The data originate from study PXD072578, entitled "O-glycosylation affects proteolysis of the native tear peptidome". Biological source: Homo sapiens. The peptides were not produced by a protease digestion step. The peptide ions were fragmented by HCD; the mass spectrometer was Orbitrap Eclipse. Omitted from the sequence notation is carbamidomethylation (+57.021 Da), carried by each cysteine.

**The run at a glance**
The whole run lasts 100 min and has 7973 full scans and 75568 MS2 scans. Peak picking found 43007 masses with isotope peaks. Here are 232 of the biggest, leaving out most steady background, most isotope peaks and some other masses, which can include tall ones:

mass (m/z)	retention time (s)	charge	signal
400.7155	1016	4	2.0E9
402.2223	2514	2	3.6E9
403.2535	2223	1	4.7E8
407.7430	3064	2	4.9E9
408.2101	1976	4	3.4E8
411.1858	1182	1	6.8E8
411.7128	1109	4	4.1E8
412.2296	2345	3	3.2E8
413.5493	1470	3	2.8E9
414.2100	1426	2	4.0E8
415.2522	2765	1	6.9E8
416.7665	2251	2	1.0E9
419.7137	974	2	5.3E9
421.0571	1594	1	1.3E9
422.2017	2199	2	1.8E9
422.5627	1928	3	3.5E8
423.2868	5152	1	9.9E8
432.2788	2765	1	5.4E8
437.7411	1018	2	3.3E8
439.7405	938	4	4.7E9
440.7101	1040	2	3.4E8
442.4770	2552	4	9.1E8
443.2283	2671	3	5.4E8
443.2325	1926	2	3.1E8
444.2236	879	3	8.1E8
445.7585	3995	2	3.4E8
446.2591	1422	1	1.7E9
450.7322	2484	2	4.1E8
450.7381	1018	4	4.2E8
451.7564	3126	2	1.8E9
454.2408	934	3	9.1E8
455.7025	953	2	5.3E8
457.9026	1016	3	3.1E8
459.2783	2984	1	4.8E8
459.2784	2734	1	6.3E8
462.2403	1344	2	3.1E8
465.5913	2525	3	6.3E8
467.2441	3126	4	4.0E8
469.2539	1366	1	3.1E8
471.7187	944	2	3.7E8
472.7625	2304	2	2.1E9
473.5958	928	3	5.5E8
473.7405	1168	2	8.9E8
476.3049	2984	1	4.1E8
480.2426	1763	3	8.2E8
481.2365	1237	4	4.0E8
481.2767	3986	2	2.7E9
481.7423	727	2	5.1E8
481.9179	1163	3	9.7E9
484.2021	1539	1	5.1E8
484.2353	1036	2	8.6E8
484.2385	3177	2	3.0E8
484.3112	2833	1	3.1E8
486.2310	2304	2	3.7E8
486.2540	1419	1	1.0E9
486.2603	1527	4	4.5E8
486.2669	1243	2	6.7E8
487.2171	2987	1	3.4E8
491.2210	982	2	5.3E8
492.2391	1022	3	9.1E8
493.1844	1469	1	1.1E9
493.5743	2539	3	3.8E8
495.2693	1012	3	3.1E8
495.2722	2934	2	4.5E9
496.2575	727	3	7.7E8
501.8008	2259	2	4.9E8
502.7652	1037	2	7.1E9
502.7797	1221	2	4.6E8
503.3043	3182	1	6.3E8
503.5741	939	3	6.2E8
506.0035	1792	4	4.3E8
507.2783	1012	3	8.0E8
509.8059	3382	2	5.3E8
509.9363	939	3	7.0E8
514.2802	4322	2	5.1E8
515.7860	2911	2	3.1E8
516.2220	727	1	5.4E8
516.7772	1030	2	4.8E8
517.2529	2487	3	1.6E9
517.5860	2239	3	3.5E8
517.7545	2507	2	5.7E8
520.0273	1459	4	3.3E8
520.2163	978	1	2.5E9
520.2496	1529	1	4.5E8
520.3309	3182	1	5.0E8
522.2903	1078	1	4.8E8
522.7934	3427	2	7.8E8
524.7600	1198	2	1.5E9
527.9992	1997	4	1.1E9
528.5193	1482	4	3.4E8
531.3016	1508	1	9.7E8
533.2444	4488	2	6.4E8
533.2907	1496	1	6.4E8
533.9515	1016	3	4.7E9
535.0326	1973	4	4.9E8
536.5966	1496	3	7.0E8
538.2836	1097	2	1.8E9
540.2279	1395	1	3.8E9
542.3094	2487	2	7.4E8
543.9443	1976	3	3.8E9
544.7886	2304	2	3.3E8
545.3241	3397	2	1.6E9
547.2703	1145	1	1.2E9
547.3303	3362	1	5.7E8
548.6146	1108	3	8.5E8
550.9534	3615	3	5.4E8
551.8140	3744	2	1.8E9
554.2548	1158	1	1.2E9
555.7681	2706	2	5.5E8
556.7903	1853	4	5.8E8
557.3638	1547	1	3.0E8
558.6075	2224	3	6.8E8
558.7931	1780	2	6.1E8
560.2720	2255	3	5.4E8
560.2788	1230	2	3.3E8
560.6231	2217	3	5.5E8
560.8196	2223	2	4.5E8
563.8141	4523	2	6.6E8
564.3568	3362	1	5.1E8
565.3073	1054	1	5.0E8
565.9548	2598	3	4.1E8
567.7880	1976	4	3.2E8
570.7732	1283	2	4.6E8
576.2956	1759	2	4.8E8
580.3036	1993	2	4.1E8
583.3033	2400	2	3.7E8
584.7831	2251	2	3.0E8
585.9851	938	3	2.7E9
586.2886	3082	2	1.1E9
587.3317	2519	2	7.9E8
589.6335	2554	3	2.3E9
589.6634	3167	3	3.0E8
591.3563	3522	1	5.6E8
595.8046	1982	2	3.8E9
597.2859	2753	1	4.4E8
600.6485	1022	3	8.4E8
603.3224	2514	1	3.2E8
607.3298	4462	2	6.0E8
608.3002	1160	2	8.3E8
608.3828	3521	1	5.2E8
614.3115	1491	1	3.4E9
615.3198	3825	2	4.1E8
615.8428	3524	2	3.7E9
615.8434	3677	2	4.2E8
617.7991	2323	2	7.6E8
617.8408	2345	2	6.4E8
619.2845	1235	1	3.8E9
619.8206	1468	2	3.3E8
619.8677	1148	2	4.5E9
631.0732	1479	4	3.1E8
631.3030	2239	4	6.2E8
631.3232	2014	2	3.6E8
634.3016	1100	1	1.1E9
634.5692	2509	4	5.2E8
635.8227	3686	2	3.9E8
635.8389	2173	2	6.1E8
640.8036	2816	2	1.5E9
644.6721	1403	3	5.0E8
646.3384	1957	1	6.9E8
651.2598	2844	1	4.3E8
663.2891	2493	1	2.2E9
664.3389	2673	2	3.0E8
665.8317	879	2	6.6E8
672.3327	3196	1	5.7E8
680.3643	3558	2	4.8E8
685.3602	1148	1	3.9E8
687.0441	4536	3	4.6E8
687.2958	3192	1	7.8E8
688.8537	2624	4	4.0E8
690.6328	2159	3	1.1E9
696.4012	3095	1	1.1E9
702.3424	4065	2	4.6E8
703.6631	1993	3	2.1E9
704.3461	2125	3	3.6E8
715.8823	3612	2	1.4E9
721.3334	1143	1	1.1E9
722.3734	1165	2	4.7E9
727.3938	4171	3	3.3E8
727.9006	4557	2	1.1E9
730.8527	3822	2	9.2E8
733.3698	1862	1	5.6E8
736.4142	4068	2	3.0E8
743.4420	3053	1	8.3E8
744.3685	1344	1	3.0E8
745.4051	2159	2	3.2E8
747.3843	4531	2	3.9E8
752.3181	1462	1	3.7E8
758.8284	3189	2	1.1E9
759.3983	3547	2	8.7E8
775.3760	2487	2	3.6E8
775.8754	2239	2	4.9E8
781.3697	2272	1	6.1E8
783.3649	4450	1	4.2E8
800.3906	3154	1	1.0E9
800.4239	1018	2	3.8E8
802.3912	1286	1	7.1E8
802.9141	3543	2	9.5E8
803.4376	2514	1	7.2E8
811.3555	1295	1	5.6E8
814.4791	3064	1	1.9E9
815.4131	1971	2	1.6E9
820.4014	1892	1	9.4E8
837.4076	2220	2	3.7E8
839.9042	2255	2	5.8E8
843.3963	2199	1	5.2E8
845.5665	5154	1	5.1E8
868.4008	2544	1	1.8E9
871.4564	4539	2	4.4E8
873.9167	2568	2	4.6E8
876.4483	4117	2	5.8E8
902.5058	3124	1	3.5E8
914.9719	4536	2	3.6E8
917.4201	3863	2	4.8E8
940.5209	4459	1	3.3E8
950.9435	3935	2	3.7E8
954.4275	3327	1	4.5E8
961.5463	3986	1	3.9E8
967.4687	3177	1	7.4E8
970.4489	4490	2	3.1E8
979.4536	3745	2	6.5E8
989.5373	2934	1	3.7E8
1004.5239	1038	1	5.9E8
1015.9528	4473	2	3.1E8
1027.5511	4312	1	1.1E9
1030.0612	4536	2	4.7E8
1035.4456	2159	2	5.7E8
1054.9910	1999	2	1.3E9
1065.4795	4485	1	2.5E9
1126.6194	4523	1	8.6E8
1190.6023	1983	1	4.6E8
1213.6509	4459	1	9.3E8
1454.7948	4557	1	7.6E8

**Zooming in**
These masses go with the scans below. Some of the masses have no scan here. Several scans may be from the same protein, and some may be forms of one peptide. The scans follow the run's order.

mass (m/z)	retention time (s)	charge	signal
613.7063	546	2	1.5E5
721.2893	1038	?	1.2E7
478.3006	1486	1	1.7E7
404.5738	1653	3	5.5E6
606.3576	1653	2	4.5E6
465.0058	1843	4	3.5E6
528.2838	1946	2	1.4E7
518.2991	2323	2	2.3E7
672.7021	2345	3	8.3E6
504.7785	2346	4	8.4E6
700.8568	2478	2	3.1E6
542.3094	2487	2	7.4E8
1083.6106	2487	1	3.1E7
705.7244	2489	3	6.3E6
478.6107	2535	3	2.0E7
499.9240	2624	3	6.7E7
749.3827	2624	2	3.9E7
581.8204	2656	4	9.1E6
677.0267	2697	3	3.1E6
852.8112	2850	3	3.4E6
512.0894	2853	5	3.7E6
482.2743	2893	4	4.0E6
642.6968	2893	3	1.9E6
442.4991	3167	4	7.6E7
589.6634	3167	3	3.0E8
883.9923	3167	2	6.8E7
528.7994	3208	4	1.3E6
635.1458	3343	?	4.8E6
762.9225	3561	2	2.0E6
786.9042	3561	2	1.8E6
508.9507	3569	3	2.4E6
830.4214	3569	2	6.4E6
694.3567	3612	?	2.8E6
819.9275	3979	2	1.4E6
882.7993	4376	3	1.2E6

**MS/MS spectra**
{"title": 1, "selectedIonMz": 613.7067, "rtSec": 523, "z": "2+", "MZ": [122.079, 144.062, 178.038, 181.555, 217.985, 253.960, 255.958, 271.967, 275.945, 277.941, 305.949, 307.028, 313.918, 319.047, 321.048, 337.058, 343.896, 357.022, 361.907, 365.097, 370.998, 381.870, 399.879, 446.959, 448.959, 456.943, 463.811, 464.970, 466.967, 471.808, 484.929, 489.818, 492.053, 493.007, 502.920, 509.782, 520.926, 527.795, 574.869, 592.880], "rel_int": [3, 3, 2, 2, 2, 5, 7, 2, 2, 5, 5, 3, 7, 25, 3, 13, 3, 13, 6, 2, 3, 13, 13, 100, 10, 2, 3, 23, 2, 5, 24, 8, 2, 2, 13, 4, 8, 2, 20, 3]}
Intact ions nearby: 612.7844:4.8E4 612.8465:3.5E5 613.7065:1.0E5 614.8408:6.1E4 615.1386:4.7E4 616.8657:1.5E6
Putative peptide: unidentified

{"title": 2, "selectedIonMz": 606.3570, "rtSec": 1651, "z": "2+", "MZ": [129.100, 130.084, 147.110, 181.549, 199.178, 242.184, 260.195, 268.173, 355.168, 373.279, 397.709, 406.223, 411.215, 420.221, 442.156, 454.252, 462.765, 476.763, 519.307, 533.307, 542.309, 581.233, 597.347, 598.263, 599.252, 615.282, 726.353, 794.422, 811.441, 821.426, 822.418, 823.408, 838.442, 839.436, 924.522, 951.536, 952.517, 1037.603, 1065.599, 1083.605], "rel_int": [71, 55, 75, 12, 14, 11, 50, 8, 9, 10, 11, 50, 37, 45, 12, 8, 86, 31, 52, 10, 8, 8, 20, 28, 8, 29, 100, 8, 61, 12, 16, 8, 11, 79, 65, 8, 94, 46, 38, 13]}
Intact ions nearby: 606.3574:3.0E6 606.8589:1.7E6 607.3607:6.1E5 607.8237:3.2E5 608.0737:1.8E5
Putative peptide: [-17.0265]-QDNTRKIIIK
How sure: 99%
Protein: Prolactin-inducible protein (PIP, P12273)
Explained peaks:
130.084,y1-NH3+
147.110,y1+
242.184,y2-H2O+
260.195,y2+
355.168,b6-NH3++
373.279,y3+
411.215,b7-H2O++
420.221,b7++
442.156,b4+
476.763,b8++
533.307,b9++
581.233,b5-NH3+
597.347,p-H2O++
598.263,b5+
726.353,b6+
811.441,a7+
821.426,b7-H2O+
822.418,b7-NH3+
839.436,b7+
924.522,a8+
952.517,b8+
1037.603,a9+
1065.599,b9+

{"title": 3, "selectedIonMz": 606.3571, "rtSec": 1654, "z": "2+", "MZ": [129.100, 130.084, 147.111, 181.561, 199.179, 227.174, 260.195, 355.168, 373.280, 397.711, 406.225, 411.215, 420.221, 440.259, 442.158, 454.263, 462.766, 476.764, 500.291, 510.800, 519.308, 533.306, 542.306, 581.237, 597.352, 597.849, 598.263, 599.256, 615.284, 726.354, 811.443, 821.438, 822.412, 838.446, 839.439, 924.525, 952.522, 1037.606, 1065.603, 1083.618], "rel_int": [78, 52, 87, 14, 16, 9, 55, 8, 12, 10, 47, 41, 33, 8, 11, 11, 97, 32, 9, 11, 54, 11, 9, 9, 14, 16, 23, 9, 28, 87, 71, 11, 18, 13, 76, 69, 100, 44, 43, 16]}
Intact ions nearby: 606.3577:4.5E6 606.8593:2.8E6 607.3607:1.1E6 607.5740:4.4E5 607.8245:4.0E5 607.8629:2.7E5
Same precursor as scan 2 and at about the same time. Recurring here: scan 2's b7++, b8+, b8++, b9+, b9++, y1+, y2+ and y3+.
Putative peptide: [-17.0265]-QDNTRKIIIK
How sure: 99%
Protein: Prolactin-inducible protein (PIP, P12273)
Explained peaks:
130.084,y1-NH3+
147.111,y1+
199.179,int II-CO
227.174,int II
260.195,y2+
355.168,b6-NH3++
373.280,y3+
411.215,b7-H2O++
420.221,b7++
442.158,b4+
476.764,b8++
500.291,int NTRK
533.306,b9++
581.237,b5-NH3+
597.352,p-H2O++
597.849,p-NH3++
598.263,b5+
726.354,b6+
811.443,a7+
822.412,b7-NH3+
839.439,b7+
924.525,a8+
952.522,b8+
1037.606,a9+
1065.603,b9+

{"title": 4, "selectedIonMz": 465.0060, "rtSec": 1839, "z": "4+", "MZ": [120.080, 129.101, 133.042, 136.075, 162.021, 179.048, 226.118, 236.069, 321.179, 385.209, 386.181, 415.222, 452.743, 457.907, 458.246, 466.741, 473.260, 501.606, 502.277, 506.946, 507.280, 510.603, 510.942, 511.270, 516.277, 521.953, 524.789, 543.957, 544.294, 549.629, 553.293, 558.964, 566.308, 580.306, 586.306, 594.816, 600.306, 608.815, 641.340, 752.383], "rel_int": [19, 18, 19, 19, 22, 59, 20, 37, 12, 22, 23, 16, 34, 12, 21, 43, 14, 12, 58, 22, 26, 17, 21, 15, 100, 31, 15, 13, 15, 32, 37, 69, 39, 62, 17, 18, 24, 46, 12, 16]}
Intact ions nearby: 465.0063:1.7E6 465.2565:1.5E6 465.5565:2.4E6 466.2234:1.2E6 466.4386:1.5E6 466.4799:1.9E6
Putative peptide: none found

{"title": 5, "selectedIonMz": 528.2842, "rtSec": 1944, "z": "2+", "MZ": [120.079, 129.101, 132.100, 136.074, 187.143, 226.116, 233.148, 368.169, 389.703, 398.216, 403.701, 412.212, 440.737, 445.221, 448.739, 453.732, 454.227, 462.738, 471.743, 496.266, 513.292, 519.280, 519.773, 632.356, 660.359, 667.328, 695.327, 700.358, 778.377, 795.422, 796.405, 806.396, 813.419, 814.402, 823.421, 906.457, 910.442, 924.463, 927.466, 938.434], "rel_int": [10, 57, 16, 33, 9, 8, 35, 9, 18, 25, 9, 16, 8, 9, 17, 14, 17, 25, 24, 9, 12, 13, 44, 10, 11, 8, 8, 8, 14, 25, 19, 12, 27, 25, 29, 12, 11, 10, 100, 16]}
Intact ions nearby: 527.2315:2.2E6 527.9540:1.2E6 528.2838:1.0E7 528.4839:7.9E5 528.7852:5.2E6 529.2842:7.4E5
Putative peptide: KNNRFYTI
How sure: 98%
Protein: Prolactin-inducible protein (PIP, P12273)
Explained peaks:
120.079,immonium F
132.100,y1+
136.074,immonium Y
226.116,b2-NH3+
233.148,y2+
398.216,y6-H2O++
403.701,b6-NH3++
412.212,b6++
453.732,b7-H2O++
454.227,b7-NH3++
462.738,b7++
496.266,b4-NH3+
513.292,b4+
519.280,p-H2O++
519.773,p-NH3++
632.356,a5+
660.359,b5+
795.422,y6-H2O+
796.405,y6-NH3+
806.396,b6-NH3+
813.419,y6+
823.421,b6+
906.457,b7-H2O+
910.442,y7-NH3+
924.463,b7+
927.466,y7+

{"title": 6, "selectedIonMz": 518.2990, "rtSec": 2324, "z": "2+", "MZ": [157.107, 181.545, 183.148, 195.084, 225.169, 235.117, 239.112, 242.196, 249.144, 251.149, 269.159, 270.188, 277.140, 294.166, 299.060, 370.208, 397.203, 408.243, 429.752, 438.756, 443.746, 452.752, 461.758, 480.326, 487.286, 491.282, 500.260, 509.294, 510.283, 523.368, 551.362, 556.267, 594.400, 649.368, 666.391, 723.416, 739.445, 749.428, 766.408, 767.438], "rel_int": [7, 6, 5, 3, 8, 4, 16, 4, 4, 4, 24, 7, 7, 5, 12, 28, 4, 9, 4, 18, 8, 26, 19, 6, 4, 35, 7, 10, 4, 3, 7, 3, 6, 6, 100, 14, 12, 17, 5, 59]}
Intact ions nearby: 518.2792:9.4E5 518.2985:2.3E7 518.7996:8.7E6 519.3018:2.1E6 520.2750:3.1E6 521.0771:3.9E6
Putative peptide: RIPIADTHL
How sure: 99%
Protein: Adhesion G-protein coupled receptor V1 (ADGRV1, Q8WXG9)
Explained peaks:
239.112,int TH
242.196,a2+
251.149,y2-H2O+
269.159,y2+
270.188,b2+
370.208,y3+
397.203,int PIAD
443.746,b8-H2O++
452.752,b8++
480.326,b4+
509.294,p-H2O++
523.368,a5+
551.362,b5+
556.267,y5+
649.368,b6-NH3+
666.391,b6+
739.445,a7+
749.428,b7-H2O+
766.408,y7+
767.438,b7+

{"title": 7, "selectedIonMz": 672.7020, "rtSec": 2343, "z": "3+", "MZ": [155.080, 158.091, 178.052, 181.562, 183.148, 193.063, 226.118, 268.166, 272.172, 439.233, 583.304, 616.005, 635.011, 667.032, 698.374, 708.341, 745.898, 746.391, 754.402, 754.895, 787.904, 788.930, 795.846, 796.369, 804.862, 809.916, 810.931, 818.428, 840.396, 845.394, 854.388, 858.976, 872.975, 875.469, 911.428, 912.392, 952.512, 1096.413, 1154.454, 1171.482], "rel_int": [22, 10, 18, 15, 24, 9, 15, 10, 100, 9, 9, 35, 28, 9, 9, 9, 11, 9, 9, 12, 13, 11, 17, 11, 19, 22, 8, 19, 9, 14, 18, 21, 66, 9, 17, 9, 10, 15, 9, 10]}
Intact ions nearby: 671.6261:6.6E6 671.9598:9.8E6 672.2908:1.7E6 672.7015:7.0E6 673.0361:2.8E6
Putative peptide: LGPIQLQTPPRREEEPR
How sure: 90%
Protein: Scavenger receptor cysteine-rich domain-containing protein DMBT1 (DMBT1, Q9UGM3)
Explained peaks:
158.091,y1-NH3+
268.166,b3+
272.172,y2+
583.304,y9++
616.005,y15+++
635.011,y16+++
667.032,p-NH3+++
745.898,y12-NH3++
754.402,y12++
809.916,y13-NH3++
818.428,y13++
872.975,b15++

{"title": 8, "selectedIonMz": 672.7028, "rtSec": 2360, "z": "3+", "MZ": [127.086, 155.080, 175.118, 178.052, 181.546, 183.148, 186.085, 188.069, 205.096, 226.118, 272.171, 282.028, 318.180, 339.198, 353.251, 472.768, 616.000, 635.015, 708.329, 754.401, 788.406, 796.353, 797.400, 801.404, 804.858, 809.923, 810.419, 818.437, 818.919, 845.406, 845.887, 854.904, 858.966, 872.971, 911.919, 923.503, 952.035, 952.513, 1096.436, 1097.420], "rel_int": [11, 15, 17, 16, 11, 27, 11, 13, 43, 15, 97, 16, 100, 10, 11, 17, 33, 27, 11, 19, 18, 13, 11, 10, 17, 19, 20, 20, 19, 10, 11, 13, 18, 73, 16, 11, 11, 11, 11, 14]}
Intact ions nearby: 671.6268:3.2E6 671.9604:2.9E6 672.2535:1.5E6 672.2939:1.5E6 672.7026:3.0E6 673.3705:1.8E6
Same precursor as scan 7 and at about the same time. Shared peaks include scan 7's b15++, y2+, y12++, y13++ and y15+++.
Putative peptide: LGPIQLQTPPRREEEPR
How sure: 90%
Protein: Scavenger receptor cysteine-rich domain-containing protein DMBT1 (DMBT1, Q9UGM3)
Explained peaks:
175.118,y1+
272.171,y2+
616.000,y15+++
754.401,y12++
797.400,y6-H2O+
809.923,y13-NH3++
810.419,y13-NH3++ M+1
818.437,y13++
872.971,b15++
923.503,y15++

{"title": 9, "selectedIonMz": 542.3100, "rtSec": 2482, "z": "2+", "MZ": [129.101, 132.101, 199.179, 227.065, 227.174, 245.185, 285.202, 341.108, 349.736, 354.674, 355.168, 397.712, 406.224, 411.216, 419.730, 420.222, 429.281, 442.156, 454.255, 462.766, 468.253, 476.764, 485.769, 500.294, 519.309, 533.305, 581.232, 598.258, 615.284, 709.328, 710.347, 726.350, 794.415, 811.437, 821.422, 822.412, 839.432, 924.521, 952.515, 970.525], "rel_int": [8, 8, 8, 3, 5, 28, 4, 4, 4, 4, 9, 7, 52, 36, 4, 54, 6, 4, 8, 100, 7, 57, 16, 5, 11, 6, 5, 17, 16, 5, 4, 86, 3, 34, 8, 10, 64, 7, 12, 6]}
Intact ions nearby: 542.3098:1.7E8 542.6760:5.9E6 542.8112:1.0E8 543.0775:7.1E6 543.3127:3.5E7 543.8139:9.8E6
Compared with scan 2, this peptide measures about 128.09 Da lighter. The peaks in common include that scan's b4+, b5+, b6+, b7+, b7++, b8+ and b8++. Shifted by that mass: scan 2's y2+ to 132.101 (y1+ here), y3+ to 245.185 (y2+ here).
Putative peptide: [-17.0265]-QDNTRKIII
How sure: 99%
Protein: Prolactin-inducible protein (PIP, P12273)
Explained peaks:
132.101,y1+
227.065,b2+
227.174,y2-H2O+
245.185,y2+
285.202,int RK
341.108,b3+
354.674,b6-H2O++
355.168,b6-NH3++
411.216,b7-H2O++
420.222,b7++
429.281,y7++
442.156,b4+
468.253,b8-NH3++
476.764,b8++
500.294,int NTRK
533.305,p-H2O++
581.232,b5-NH3+
598.258,b5+
709.328,b6-NH3+
726.350,b6+
811.437,a7+
821.422,b7-H2O+
822.412,b7-NH3+
839.432,b7+
924.521,a8+
952.515,b8+

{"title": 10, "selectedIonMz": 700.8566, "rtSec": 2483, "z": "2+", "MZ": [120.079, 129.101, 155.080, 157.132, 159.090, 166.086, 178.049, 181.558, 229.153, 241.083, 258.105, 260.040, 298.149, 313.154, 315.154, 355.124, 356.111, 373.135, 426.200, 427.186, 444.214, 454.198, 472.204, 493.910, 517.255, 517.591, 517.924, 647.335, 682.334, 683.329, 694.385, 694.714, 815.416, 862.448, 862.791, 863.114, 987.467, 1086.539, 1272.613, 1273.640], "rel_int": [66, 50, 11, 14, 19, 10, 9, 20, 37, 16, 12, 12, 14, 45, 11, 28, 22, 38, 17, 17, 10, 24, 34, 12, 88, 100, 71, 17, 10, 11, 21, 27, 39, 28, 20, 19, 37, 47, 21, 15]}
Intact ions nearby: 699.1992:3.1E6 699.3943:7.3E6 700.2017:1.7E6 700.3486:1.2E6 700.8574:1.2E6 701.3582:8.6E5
Putative peptide: KWVGDLPNGRVC
How sure: 90%
Protein: Mucin-like protein 1 (MUCL1, Q96DR8)
Explained peaks:
159.090,immonium W
298.149,b2-NH3+
815.416,y7+
987.467,y9+
1086.539,y10+
1272.613,y11+

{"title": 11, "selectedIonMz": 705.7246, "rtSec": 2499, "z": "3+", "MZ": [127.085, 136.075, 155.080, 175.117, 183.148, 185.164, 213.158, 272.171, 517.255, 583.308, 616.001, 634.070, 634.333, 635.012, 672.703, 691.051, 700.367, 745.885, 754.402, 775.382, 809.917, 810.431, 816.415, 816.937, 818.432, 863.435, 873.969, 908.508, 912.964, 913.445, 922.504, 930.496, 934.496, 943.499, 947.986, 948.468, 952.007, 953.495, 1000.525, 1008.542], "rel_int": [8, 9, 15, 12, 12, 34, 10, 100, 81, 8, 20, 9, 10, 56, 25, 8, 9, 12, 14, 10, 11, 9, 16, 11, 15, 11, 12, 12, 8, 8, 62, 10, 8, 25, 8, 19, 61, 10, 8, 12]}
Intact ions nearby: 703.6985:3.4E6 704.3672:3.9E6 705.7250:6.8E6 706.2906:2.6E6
Against scan 8, the neutral mass is about 99.07 Da heavier. Recurring here: that scan's y1+, y2+, y12++, y13++ and y15+++. Moved by the same mass, divided by the ion's charge: scan 8's b15++ to 922.504 (b16++ here).
Putative peptide: VLGPIQLQTPPRREEEPR
How sure: 90%
Protein: Scavenger receptor cysteine-rich domain-containing protein DMBT1 (DMBT1, Q9UGM3)
Explained peaks:
127.085,int GP-CO
155.080,int GP
175.117,y1+
185.164,a2+
213.158,b2+
272.171,y2+
583.308,y9++
616.001,y15+++
672.703,y17+++
745.885,y12-NH3++
754.402,y12++
809.917,y13-NH3++
818.432,y13++
922.504,b16++
943.499,y16-NH3++
952.007,y16++
953.495,y7-H2O+
1008.542,y17++

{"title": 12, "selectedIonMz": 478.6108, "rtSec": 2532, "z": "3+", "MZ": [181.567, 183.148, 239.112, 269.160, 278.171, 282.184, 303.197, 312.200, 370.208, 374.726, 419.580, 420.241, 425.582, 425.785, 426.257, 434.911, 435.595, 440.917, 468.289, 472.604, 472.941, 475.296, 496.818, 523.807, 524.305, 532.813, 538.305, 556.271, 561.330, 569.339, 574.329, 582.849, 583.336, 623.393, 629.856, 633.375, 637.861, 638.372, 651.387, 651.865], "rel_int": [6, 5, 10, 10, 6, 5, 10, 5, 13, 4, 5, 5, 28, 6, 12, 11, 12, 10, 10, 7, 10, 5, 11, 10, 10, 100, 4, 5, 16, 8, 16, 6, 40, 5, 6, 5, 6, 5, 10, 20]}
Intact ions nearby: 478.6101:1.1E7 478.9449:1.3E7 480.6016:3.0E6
Compared with scan 6, this peptide measures about 398.23 Da heavier. The peaks in common include scan 6's y2+, y3+ and y5+. Shifted by that mass, divided by the ion's charge: that scan's b8++ to 651.865 (b11++ here).
Putative peptide: ELRRIPIADTHL
How sure: 99%
Protein: Adhesion G-protein coupled receptor V1 (ADGRV1, Q8WXG9)
Explained peaks:
239.112,int TH
269.160,y2+
278.171,b4++
370.208,y3+
374.726,b6-NH3++
435.595,y11+++
472.604,p-H2O+++
472.941,p-H2O+++ M+1
475.296,b8++
523.807,b9-H2O++
524.305,b9-NH3++
532.813,b9++
538.305,b4-NH3+
556.271,y5+
574.329,b10-H2O++
583.336,b10++
651.387,b5-NH3+
651.865,b11++

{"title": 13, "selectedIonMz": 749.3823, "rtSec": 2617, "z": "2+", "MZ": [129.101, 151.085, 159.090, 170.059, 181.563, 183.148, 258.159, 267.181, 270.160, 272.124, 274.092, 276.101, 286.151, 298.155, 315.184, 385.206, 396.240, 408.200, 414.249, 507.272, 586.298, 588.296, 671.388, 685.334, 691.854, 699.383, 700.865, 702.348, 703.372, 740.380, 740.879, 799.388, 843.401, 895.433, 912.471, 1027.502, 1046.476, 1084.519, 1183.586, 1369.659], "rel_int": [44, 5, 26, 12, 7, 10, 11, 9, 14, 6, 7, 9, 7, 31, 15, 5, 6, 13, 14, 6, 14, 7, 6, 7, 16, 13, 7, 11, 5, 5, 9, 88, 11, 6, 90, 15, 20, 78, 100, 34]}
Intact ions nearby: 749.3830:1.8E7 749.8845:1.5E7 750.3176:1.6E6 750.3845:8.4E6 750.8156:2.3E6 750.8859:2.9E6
Against scan 10, the neutral mass is about 97.05 Da heavier. Moved by the same mass: that scan's y7+ to 912.471 (y8+ here), y9+ to 1084.519 (y10+ here), y10+ to 1183.586 (y11+ here), y11+ to 1369.659 (y12+ here).
Putative peptide: KWVGDLPNGRVCP
How sure: 99%
Protein: Mucin-like protein 1 (MUCL1, Q96DR8)
Explained peaks:
159.090,immonium W
272.124,int VGD
276.101,y2+
298.155,b2-NH3+
315.184,b2+
385.206,int VGDL
396.240,b3-H2O+
414.249,b3+
586.298,b5+
588.296,y5+
671.388,a6+
685.334,y12++
691.854,b12++
699.383,b6+
740.380,p-H2O++
740.879,p-NH3++
799.388,y7+
912.471,y8+
1027.502,y9+
1084.519,y10+
1183.586,y11+
1369.659,y12+

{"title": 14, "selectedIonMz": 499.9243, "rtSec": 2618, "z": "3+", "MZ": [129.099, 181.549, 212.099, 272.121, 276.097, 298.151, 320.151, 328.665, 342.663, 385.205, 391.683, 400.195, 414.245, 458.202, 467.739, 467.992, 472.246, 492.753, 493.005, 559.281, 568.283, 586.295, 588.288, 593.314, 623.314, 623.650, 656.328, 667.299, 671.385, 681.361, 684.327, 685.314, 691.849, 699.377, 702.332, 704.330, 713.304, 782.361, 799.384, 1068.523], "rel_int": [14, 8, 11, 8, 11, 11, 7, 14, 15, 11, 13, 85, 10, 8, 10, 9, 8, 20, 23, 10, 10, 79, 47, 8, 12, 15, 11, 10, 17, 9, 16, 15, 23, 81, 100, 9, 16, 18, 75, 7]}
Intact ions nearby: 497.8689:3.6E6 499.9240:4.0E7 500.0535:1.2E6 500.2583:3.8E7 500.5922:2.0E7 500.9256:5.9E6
Same neutral mass as scan 13, in a different charge state and at about the same time. The peaks in common include scan 13's b3+, b5+, b6+, b12++, y2+, y5+ and y7+.
Putative peptide: KWVGDLPNGRVCP
How sure: 99%
Protein: Mucin-like protein 1 (MUCL1, Q96DR8)
Explained peaks:
272.121,int VGD
276.097,y2+
298.151,b2-NH3+
385.205,int VGDL
391.683,y7-NH3++
400.195,y7++
414.245,b3+
458.202,int WVGD
568.283,b5-H2O+
586.295,b5+
588.288,y5+
671.385,a6+
681.361,b6-H2O+
691.849,b12++
699.377,b6+
702.332,y6+
782.361,y7-NH3+
799.384,y7+

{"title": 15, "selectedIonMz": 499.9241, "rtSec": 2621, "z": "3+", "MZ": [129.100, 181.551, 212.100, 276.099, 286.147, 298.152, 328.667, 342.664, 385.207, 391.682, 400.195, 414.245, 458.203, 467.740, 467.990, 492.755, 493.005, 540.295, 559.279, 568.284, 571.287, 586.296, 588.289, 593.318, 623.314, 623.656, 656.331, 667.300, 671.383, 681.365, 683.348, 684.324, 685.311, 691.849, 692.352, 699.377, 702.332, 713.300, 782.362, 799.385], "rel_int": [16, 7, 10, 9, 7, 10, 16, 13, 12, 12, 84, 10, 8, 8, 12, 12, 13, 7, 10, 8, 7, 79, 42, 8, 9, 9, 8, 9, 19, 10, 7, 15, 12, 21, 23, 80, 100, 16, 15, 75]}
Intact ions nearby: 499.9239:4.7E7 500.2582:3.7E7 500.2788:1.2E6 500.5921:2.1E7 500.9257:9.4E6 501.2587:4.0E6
The same neutral mass as scan 13, at another charge and at about the same time. Shared peaks include that scan's b3+, b5+, b6+, b12++, y2+, y5+ and y7+.
Putative peptide: KWVGDLPNGRVCP
How sure: 99%
Protein: Mucin-like protein 1 (MUCL1, Q96DR8)
Explained peaks:
212.100,int PN
276.099,y2+
298.152,b2-NH3+
385.207,int VGDL
391.682,y7-NH3++
400.195,y7++
414.245,b3+
458.203,int WVGD
568.284,b5-H2O+
586.296,b5+
588.289,y5+
671.383,a6+
681.365,b6-H2O+
684.324,int PNGRVC
685.311,y6-NH3+
691.849,b12++
692.352,b12++ M+1
699.377,b6+
702.332,y6+
782.362,y7-NH3+
799.385,y7+

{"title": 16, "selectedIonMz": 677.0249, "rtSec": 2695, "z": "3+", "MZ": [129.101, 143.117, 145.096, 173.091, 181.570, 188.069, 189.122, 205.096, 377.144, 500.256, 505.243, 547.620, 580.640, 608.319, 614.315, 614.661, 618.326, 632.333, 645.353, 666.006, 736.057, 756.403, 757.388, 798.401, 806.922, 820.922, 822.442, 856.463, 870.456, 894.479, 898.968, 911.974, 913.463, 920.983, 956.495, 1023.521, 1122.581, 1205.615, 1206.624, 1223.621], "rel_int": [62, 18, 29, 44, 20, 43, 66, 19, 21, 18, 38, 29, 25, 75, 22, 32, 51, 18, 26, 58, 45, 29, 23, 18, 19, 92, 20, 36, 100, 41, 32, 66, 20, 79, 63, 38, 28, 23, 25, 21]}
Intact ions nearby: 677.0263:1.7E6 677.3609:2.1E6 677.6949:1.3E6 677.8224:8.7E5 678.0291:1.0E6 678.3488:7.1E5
Putative peptide: KNFDIPKSVRPNDEVTAV
How sure: 90%
Protein: Prolactin-inducible protein (PIP, P12273)
Explained peaks:
189.122,y2+
377.144,int NFD
505.243,b4+
618.326,b5+
756.403,b13++
820.922,b14++
870.456,b15++
911.974,b16-H2O++
920.983,b16++
956.495,b17++

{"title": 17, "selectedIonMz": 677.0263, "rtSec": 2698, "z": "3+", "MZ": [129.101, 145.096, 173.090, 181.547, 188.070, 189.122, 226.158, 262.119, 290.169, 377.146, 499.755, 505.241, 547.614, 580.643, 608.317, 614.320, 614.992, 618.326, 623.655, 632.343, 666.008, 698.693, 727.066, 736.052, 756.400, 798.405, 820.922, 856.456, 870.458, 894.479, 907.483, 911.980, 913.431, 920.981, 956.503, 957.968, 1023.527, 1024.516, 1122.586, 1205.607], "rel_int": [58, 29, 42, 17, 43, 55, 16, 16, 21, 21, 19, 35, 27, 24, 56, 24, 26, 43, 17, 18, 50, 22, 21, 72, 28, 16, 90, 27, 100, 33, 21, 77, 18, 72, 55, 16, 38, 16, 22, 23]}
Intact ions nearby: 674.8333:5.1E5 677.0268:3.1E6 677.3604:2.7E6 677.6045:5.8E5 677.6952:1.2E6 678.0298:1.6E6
The same precursor as scan 16 and at about the same time. The peaks in common include that scan's b4+, b5+, b13++, b14++, b15++, b16++, b17++ and y2+.
Putative peptide: KNFDIPKSVRPNDEVTAV
How sure: 90%
Protein: Prolactin-inducible protein (PIP, P12273)
Explained peaks:
145.096,int TA-CO
173.090,int TA
189.122,y2+
262.119,int NF
290.169,y3+
377.146,int NFD
505.241,b4+
618.326,b5+
756.400,b13++
820.922,b14++
870.458,b15++
911.980,b16-H2O++
920.981,b16++
956.503,b17++

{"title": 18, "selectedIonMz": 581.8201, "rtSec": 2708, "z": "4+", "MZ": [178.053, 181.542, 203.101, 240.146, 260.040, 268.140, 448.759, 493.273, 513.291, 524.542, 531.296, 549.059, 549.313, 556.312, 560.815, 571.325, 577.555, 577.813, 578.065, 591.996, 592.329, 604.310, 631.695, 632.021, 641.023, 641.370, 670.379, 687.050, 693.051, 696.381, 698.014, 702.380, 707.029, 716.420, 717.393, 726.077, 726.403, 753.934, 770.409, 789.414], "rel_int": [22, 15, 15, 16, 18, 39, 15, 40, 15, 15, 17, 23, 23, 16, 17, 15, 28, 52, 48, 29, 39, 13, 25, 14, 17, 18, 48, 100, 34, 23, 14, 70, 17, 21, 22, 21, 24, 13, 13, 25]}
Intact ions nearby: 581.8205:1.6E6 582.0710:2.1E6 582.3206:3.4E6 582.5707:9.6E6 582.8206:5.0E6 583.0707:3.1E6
Putative peptide: none found

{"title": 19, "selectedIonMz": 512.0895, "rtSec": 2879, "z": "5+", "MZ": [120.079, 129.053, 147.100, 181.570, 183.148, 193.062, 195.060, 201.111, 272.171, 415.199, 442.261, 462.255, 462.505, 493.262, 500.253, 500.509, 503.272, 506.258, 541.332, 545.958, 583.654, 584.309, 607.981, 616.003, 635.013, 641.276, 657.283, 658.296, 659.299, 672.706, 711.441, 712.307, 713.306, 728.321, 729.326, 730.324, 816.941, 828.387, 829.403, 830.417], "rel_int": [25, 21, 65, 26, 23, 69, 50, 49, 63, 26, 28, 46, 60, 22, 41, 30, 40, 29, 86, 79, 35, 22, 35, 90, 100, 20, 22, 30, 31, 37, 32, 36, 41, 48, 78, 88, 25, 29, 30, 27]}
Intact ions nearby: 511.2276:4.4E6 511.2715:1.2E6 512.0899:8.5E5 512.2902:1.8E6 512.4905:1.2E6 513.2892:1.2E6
Relative to scan 11, this peptide measures about 441.26 Da heavier. The peaks in common include scan 11's y2+, y15+++ and y17+++.
Putative peptide: KVDVVLGPIQLQTPPRREEEPR
How sure: 90%
Protein: Scavenger receptor cysteine-rich domain-containing protein DMBT1 (DMBT1, Q9UGM3)
Explained peaks:
201.111,y3++
272.171,y2+
503.272,y12+++
541.332,b5+
545.958,y13+++
583.654,y14+++
616.003,y15+++
635.013,y16+++
659.299,y5+
672.706,y17+++
711.441,b7+

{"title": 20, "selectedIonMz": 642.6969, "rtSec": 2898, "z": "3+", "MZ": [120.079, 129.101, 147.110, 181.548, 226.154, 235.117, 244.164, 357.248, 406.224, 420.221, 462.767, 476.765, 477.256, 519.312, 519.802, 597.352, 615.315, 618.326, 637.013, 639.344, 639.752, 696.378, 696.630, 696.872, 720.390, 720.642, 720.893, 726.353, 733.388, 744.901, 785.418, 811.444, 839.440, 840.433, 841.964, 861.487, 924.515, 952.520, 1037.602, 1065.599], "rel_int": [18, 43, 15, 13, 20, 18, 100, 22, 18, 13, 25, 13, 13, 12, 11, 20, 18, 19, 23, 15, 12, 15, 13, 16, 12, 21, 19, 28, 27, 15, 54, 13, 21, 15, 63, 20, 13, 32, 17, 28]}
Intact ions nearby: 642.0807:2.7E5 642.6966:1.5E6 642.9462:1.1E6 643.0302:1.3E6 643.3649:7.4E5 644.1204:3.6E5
Relative to scan 3, this peptide measures about 714.37 Da heavier. Shared peaks include scan 3's b6+, b7+, b7++, b8+, b8++, b9+ and y1+.
Putative peptide: [-17.0265]-QDNTRKIIIKNFDIPK
How sure: 99%
Protein: Prolactin-inducible protein (PIP, P12273)
Explained peaks:
120.079,immonium F
129.101,y1-H2O+
147.110,y1+
226.154,y2-H2O+
244.164,y2+
357.248,y3+
420.221,b7++
476.765,b8++
597.352,b10++
637.013,p-NH3+++
726.353,b6+
733.388,y6+
785.418,b13++
811.444,a7+
839.440,b7+
841.964,b14++
861.487,y7+
952.520,b8+
1037.602,a9+
1065.599,b9+

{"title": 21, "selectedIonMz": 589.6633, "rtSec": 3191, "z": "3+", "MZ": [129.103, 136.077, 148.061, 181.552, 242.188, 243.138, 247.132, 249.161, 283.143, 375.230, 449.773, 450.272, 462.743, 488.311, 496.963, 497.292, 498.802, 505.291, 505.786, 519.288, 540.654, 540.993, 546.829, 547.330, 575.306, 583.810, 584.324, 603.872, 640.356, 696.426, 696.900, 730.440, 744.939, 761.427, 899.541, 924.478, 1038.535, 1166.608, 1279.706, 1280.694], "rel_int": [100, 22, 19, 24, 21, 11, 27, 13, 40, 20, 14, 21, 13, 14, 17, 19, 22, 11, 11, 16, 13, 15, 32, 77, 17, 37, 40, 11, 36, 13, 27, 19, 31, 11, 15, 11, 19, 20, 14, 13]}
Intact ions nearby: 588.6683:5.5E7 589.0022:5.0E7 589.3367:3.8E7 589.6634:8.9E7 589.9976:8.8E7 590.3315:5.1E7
Putative peptide: KNNRFYTIEILKVE
How sure: 99%
Protein: Prolactin-inducible protein (PIP, P12273)
Explained peaks:
136.077,immonium Y
148.061,y1+
247.132,y2+
375.230,y3+
462.743,b7++
488.311,y4+
519.288,b8++
575.306,b9-NH3++
583.810,b9++
640.356,b10++
696.900,y11-H2O++
730.440,y6+
924.478,b7+
1166.608,b9+
1279.706,b10+

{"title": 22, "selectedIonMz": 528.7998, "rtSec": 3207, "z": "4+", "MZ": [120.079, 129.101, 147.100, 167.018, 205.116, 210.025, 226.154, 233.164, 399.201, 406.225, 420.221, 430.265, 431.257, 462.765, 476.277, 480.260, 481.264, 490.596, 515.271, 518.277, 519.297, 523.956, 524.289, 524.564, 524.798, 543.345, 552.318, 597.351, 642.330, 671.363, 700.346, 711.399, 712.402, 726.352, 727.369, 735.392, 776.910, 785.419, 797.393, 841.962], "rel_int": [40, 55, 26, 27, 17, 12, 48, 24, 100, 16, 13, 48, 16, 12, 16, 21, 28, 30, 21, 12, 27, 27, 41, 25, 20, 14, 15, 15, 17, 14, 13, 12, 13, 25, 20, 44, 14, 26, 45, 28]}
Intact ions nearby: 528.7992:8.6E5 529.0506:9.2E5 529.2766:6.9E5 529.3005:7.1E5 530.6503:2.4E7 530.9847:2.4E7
Against scan 20, this peptide measures about 186.10 Da heavier. Shared peaks include scan 20's b6+, b7++, b10++, b13++ and b14++. Moved by the same mass: scan 20's y2+ to 430.265 (y4+ here), y3+ to 543.345 (y5+ here).
Putative peptide: [-17.0265]-QDNTRKIIIKNFDIPKSV
How sure: 90%
Protein: Prolactin-inducible protein (PIP, P12273)
Explained peaks:
120.079,immonium F
205.116,y2+
420.221,b7++
430.265,y4+
523.956,b13+++
524.289,y9++
524.798,b9-NH3++
543.345,y5+
597.351,b10++
726.352,b6+
776.910,b13-NH3++
785.419,b13++
841.962,b14++

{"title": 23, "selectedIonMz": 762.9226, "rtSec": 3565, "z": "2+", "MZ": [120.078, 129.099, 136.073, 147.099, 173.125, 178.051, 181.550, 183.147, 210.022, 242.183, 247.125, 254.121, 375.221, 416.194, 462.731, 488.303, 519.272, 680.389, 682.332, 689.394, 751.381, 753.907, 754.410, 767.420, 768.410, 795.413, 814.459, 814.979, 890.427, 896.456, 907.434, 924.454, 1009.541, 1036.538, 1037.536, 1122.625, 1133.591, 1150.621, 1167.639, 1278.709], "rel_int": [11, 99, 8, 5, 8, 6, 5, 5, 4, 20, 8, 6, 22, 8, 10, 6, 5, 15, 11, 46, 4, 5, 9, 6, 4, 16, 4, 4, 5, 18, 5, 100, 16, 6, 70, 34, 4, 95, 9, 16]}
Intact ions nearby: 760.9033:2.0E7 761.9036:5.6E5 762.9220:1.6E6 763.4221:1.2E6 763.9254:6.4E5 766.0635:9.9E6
Compared with scan 21, this peptide measures about 242.14 Da lighter. The peaks in common include scan 21's y2+, y3+ and y4+. Moved by the same mass, divided by the ion's charge: that scan's b7+ to 682.332 (b5+ here), b9+ to 924.454 (b7+ here), b9++ to 462.731 (b7++ here).
Putative peptide: NRFYTIEILKVE
How sure: 99%
Protein: Prolactin-inducible protein (PIP, P12273)
Explained peaks:
120.078,immonium F
136.073,immonium Y
242.183,int LK
247.125,y2+
254.121,b2-NH3+
375.221,y3+
462.731,b7++
488.303,y4+
519.272,b8++
680.389,b11-H2O++
682.332,b5+
689.394,b11++
754.410,p-NH3++
767.420,a6+
795.413,b6+
896.456,a7+
907.434,b7-NH3+
924.454,b7+
1009.541,a8+
1037.536,b8+
1122.625,a9+
1133.591,b9-NH3+
1150.621,b9+
1278.709,b10+

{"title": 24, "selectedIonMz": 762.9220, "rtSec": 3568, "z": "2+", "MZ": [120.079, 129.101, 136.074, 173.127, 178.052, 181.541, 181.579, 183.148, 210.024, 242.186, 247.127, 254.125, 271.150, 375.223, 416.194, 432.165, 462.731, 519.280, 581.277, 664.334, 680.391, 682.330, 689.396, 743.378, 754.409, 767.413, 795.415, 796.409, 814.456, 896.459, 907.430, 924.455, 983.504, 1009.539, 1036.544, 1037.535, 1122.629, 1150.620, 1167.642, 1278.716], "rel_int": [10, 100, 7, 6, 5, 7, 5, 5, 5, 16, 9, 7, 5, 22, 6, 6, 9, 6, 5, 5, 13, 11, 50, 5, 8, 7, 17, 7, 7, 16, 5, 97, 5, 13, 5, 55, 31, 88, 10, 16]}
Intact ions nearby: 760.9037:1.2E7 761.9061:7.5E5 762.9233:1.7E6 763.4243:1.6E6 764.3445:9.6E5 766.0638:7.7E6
The same precursor as scan 23 and at about the same time. The peaks in common include scan 23's b7+, b7++, b8+, b9+, b10+, b11++, y2+ and y3+.
Putative peptide: NRFYTIEILKVE
How sure: 99%
Protein: Prolactin-inducible protein (PIP, P12273)
Explained peaks:
120.079,immonium F
136.074,immonium Y
242.186,int LK
247.127,y2+
254.125,b2-NH3+
271.150,b2+
375.223,y3+
462.731,b7++
581.277,b4+
680.391,b11-H2O++
682.330,b5+
689.396,b11++
754.409,p-NH3++
767.413,a6+
795.415,b6+
896.459,a7+
907.430,b7-NH3+
924.455,b7+
1009.539,a8+
1037.535,b8+
1122.629,a9+
1150.620,b9+
1278.716,b10+

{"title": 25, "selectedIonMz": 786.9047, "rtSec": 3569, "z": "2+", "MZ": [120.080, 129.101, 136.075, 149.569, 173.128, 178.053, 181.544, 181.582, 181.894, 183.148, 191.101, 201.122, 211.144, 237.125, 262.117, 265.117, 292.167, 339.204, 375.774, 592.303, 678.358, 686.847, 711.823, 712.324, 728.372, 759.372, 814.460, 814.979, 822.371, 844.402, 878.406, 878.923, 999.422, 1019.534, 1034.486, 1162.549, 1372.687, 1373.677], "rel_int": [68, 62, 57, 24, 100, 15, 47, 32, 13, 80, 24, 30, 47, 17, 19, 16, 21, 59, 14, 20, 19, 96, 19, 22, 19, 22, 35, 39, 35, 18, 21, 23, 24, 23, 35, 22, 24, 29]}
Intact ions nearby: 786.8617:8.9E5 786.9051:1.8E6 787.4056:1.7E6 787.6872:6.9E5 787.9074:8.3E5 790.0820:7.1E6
Putative peptide: SIPLQGAFNYKYTA
How sure: 90%
Protein: Prolactin-inducible protein (PIP, P12273)
Explained peaks:
120.080,immonium F
136.075,immonium Y
173.128,a2+
191.101,y2+
201.122,b2+
339.204,int PLQ
686.847,y12++
759.372,y6+
1034.486,y9+
1162.549,y10+
1372.687,y12+

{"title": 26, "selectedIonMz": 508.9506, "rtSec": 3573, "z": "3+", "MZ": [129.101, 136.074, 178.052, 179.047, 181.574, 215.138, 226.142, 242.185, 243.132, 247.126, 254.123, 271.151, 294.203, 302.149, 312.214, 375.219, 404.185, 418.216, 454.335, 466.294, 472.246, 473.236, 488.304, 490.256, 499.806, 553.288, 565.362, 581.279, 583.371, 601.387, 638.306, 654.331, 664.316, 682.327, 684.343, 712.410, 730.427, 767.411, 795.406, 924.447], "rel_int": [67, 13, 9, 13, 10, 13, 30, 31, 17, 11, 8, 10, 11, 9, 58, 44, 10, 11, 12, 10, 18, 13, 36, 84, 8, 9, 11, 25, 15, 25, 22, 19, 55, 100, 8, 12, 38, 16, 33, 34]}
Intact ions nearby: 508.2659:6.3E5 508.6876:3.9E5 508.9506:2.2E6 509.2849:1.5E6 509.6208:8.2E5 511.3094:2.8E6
The same neutral mass as scan 24, at another charge and at about the same time. Recurring here: scan 24's b2+, b4+, b5+, b6+, b7+, y2+ and y3+.
Putative peptide: NRFYTIEILKVE
How sure: 99%
Protein: Prolactin-inducible protein (PIP, P12273)
Explained peaks:
136.074,immonium Y
215.138,int TI
242.185,int LK
243.132,int IE
247.126,y2+
254.123,b2-NH3+
271.151,b2+
375.219,y3+
418.216,b3+
454.335,int ILKV
488.304,y4+
581.279,b4+
583.371,y5-H2O+
601.387,y5+
654.331,a5+
664.316,b5-H2O+
682.327,b5+
712.410,y6-H2O+
730.427,y6+
767.411,a6+
795.406,b6+
924.447,b7+

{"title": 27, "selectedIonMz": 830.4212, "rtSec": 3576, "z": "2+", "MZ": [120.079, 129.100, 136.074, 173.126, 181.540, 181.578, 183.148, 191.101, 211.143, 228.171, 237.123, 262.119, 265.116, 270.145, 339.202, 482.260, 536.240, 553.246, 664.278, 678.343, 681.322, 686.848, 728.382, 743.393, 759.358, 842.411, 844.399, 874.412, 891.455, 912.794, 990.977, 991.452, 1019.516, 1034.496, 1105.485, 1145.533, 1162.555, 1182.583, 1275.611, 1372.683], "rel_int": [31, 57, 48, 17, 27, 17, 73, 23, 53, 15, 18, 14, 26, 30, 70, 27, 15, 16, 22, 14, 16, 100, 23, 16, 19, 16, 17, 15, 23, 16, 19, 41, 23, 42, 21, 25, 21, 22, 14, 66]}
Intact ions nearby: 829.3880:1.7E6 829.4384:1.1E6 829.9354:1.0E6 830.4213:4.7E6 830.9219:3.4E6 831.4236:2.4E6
Compared with scan 25, the neutral mass is about 87.03 Da heavier. Shared peaks include that scan's y2+, y6+, y9+, y10+, y12+ and y12++.
Putative peptide: SSIPLQGAFNYKYTA
How sure: 99%
Protein: Prolactin-inducible protein (PIP, P12273)
Explained peaks:
120.079,immonium F
136.074,immonium Y
183.148,int IP-CO
191.101,y2+
211.143,int IP
237.123,int YT-CO
262.119,int FN
265.116,int YT
270.145,b3-H2O+
339.202,int PLQ
482.260,y4+
678.343,y12-NH3++
686.848,y12++
743.393,y13++
759.358,y6+
1034.496,y9+
1145.533,y10-NH3+
1162.555,y10+
1275.611,y11+
1372.683,y12+

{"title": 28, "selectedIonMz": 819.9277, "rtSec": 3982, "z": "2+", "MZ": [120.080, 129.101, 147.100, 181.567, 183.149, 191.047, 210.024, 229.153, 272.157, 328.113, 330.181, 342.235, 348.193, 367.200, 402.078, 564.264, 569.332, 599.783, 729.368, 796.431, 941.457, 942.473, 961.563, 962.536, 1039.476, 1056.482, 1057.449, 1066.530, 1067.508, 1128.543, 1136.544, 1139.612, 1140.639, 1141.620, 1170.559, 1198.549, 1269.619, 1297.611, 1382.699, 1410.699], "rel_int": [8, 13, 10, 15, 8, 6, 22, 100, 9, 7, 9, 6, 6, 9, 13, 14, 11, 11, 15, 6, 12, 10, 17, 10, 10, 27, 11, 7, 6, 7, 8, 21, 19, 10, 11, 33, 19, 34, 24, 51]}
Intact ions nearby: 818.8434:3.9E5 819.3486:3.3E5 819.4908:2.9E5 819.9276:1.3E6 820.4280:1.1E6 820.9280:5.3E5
Putative peptide: RELGICPDDAAVIPI
How sure: 99%
Protein: Prolactin-inducible protein (PIP, P12273)
Explained peaks:
229.153,y2+
328.113,int PDD
342.235,y3+
564.264,b10++
569.332,b5+
599.783,b11++
729.368,b6+
941.457,b8+
1056.482,b9+
1170.559,a11+
1198.549,b11+
1269.619,a12+
1297.611,b12+
1382.699,a13+
1410.699,b13+

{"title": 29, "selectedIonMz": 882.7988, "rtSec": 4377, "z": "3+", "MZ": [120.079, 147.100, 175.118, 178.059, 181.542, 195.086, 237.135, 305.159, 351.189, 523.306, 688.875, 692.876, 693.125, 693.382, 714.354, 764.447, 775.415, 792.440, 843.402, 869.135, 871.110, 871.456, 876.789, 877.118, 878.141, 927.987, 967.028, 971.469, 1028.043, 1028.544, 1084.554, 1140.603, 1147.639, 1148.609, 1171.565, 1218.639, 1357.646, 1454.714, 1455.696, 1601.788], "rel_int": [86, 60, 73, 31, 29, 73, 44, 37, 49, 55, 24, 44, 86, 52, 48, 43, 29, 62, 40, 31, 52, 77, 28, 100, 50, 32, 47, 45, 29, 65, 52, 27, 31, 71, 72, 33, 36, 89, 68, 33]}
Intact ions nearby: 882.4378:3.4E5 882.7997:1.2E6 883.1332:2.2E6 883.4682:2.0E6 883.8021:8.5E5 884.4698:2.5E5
Putative peptide: no reliable match

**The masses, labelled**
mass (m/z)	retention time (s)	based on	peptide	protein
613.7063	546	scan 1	not assigned	-
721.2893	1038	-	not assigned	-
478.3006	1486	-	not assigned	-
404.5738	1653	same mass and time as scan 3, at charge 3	[-17.0265]-QDNTRKIIIK	PIP
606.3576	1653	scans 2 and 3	[-17.0265]-QDNTRKIIIK	PIP
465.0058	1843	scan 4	not assigned	-
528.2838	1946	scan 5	KNNRFYTI	PIP
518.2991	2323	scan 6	RIPIADTHL	ADGRV1
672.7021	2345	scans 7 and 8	LGPIQLQTPPRREEEPR	DMBT1
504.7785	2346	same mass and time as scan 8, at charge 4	LGPIQLQTPPRREEEPR	DMBT1
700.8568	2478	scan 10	KWVGDLPNGRVC	MUCL1
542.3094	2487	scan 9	[-17.0265]-QDNTRKIII	PIP
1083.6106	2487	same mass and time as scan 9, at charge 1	[-17.0265]-QDNTRKIII	PIP
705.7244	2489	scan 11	VLGPIQLQTPPRREEEPR	DMBT1
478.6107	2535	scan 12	ELRRIPIADTHL	ADGRV1
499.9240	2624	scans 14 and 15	KWVGDLPNGRVCP	MUCL1
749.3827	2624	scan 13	KWVGDLPNGRVCP	MUCL1
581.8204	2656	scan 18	not assigned	-
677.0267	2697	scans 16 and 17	KNFDIPKSVRPNDEVTAV	PIP
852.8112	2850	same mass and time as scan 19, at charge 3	KVDVVLGPIQLQTPPRREEEPR	DMBT1
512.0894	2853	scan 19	KVDVVLGPIQLQTPPRREEEPR	DMBT1
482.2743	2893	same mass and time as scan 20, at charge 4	[-17.0265]-QDNTRKIIIKNFDIPK	PIP
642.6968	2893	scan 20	[-17.0265]-QDNTRKIIIKNFDIPK	PIP
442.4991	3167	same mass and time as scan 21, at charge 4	KNNRFYTIEILKVE	PIP
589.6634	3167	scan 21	KNNRFYTIEILKVE	PIP
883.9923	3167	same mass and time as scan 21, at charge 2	KNNRFYTIEILKVE	PIP
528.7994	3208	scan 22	[-17.0265]-QDNTRKIIIKNFDIPKSV	PIP
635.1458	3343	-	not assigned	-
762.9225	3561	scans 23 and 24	NRFYTIEILKVE	PIP
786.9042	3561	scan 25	SIPLQGAFNYKYTA	PIP
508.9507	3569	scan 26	NRFYTIEILKVE	PIP
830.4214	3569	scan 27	SSIPLQGAFNYKYTA	PIP
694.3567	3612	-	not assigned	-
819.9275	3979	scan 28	RELGICPDDAAVIPI	PIP
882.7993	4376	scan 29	not assigned	-

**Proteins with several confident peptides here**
- Scans 2, 3, 5, 9, 16, 17, 20, 21, 22, 23, 24, 25, 26, 27 and 28: 11 peptides of Prolactin-inducible protein (PIP, P12273). These scans cover residues 29-55, 74-88 and 118-146 of its 146 residues.
- Scans 6 and 12: 2 peptides of Adhesion G-protein coupled receptor V1 (ADGRV1, Q8WXG9). These scans cover residues 6295-6306 of its 6306 residues.
- Scans 7, 8, 11 and 19: 3 peptides of Scavenger receptor cysteine-rich domain-containing protein DMBT1 (DMBT1, Q9UGM3). These scans cover residues 2392-2413 of its 2413 residues.
- Scans 10, 13, 14 and 15: 2 peptides of Mucin-like protein 1 (MUCL1, Q96DR8). These scans cover residues 78-90 of its 90 residues.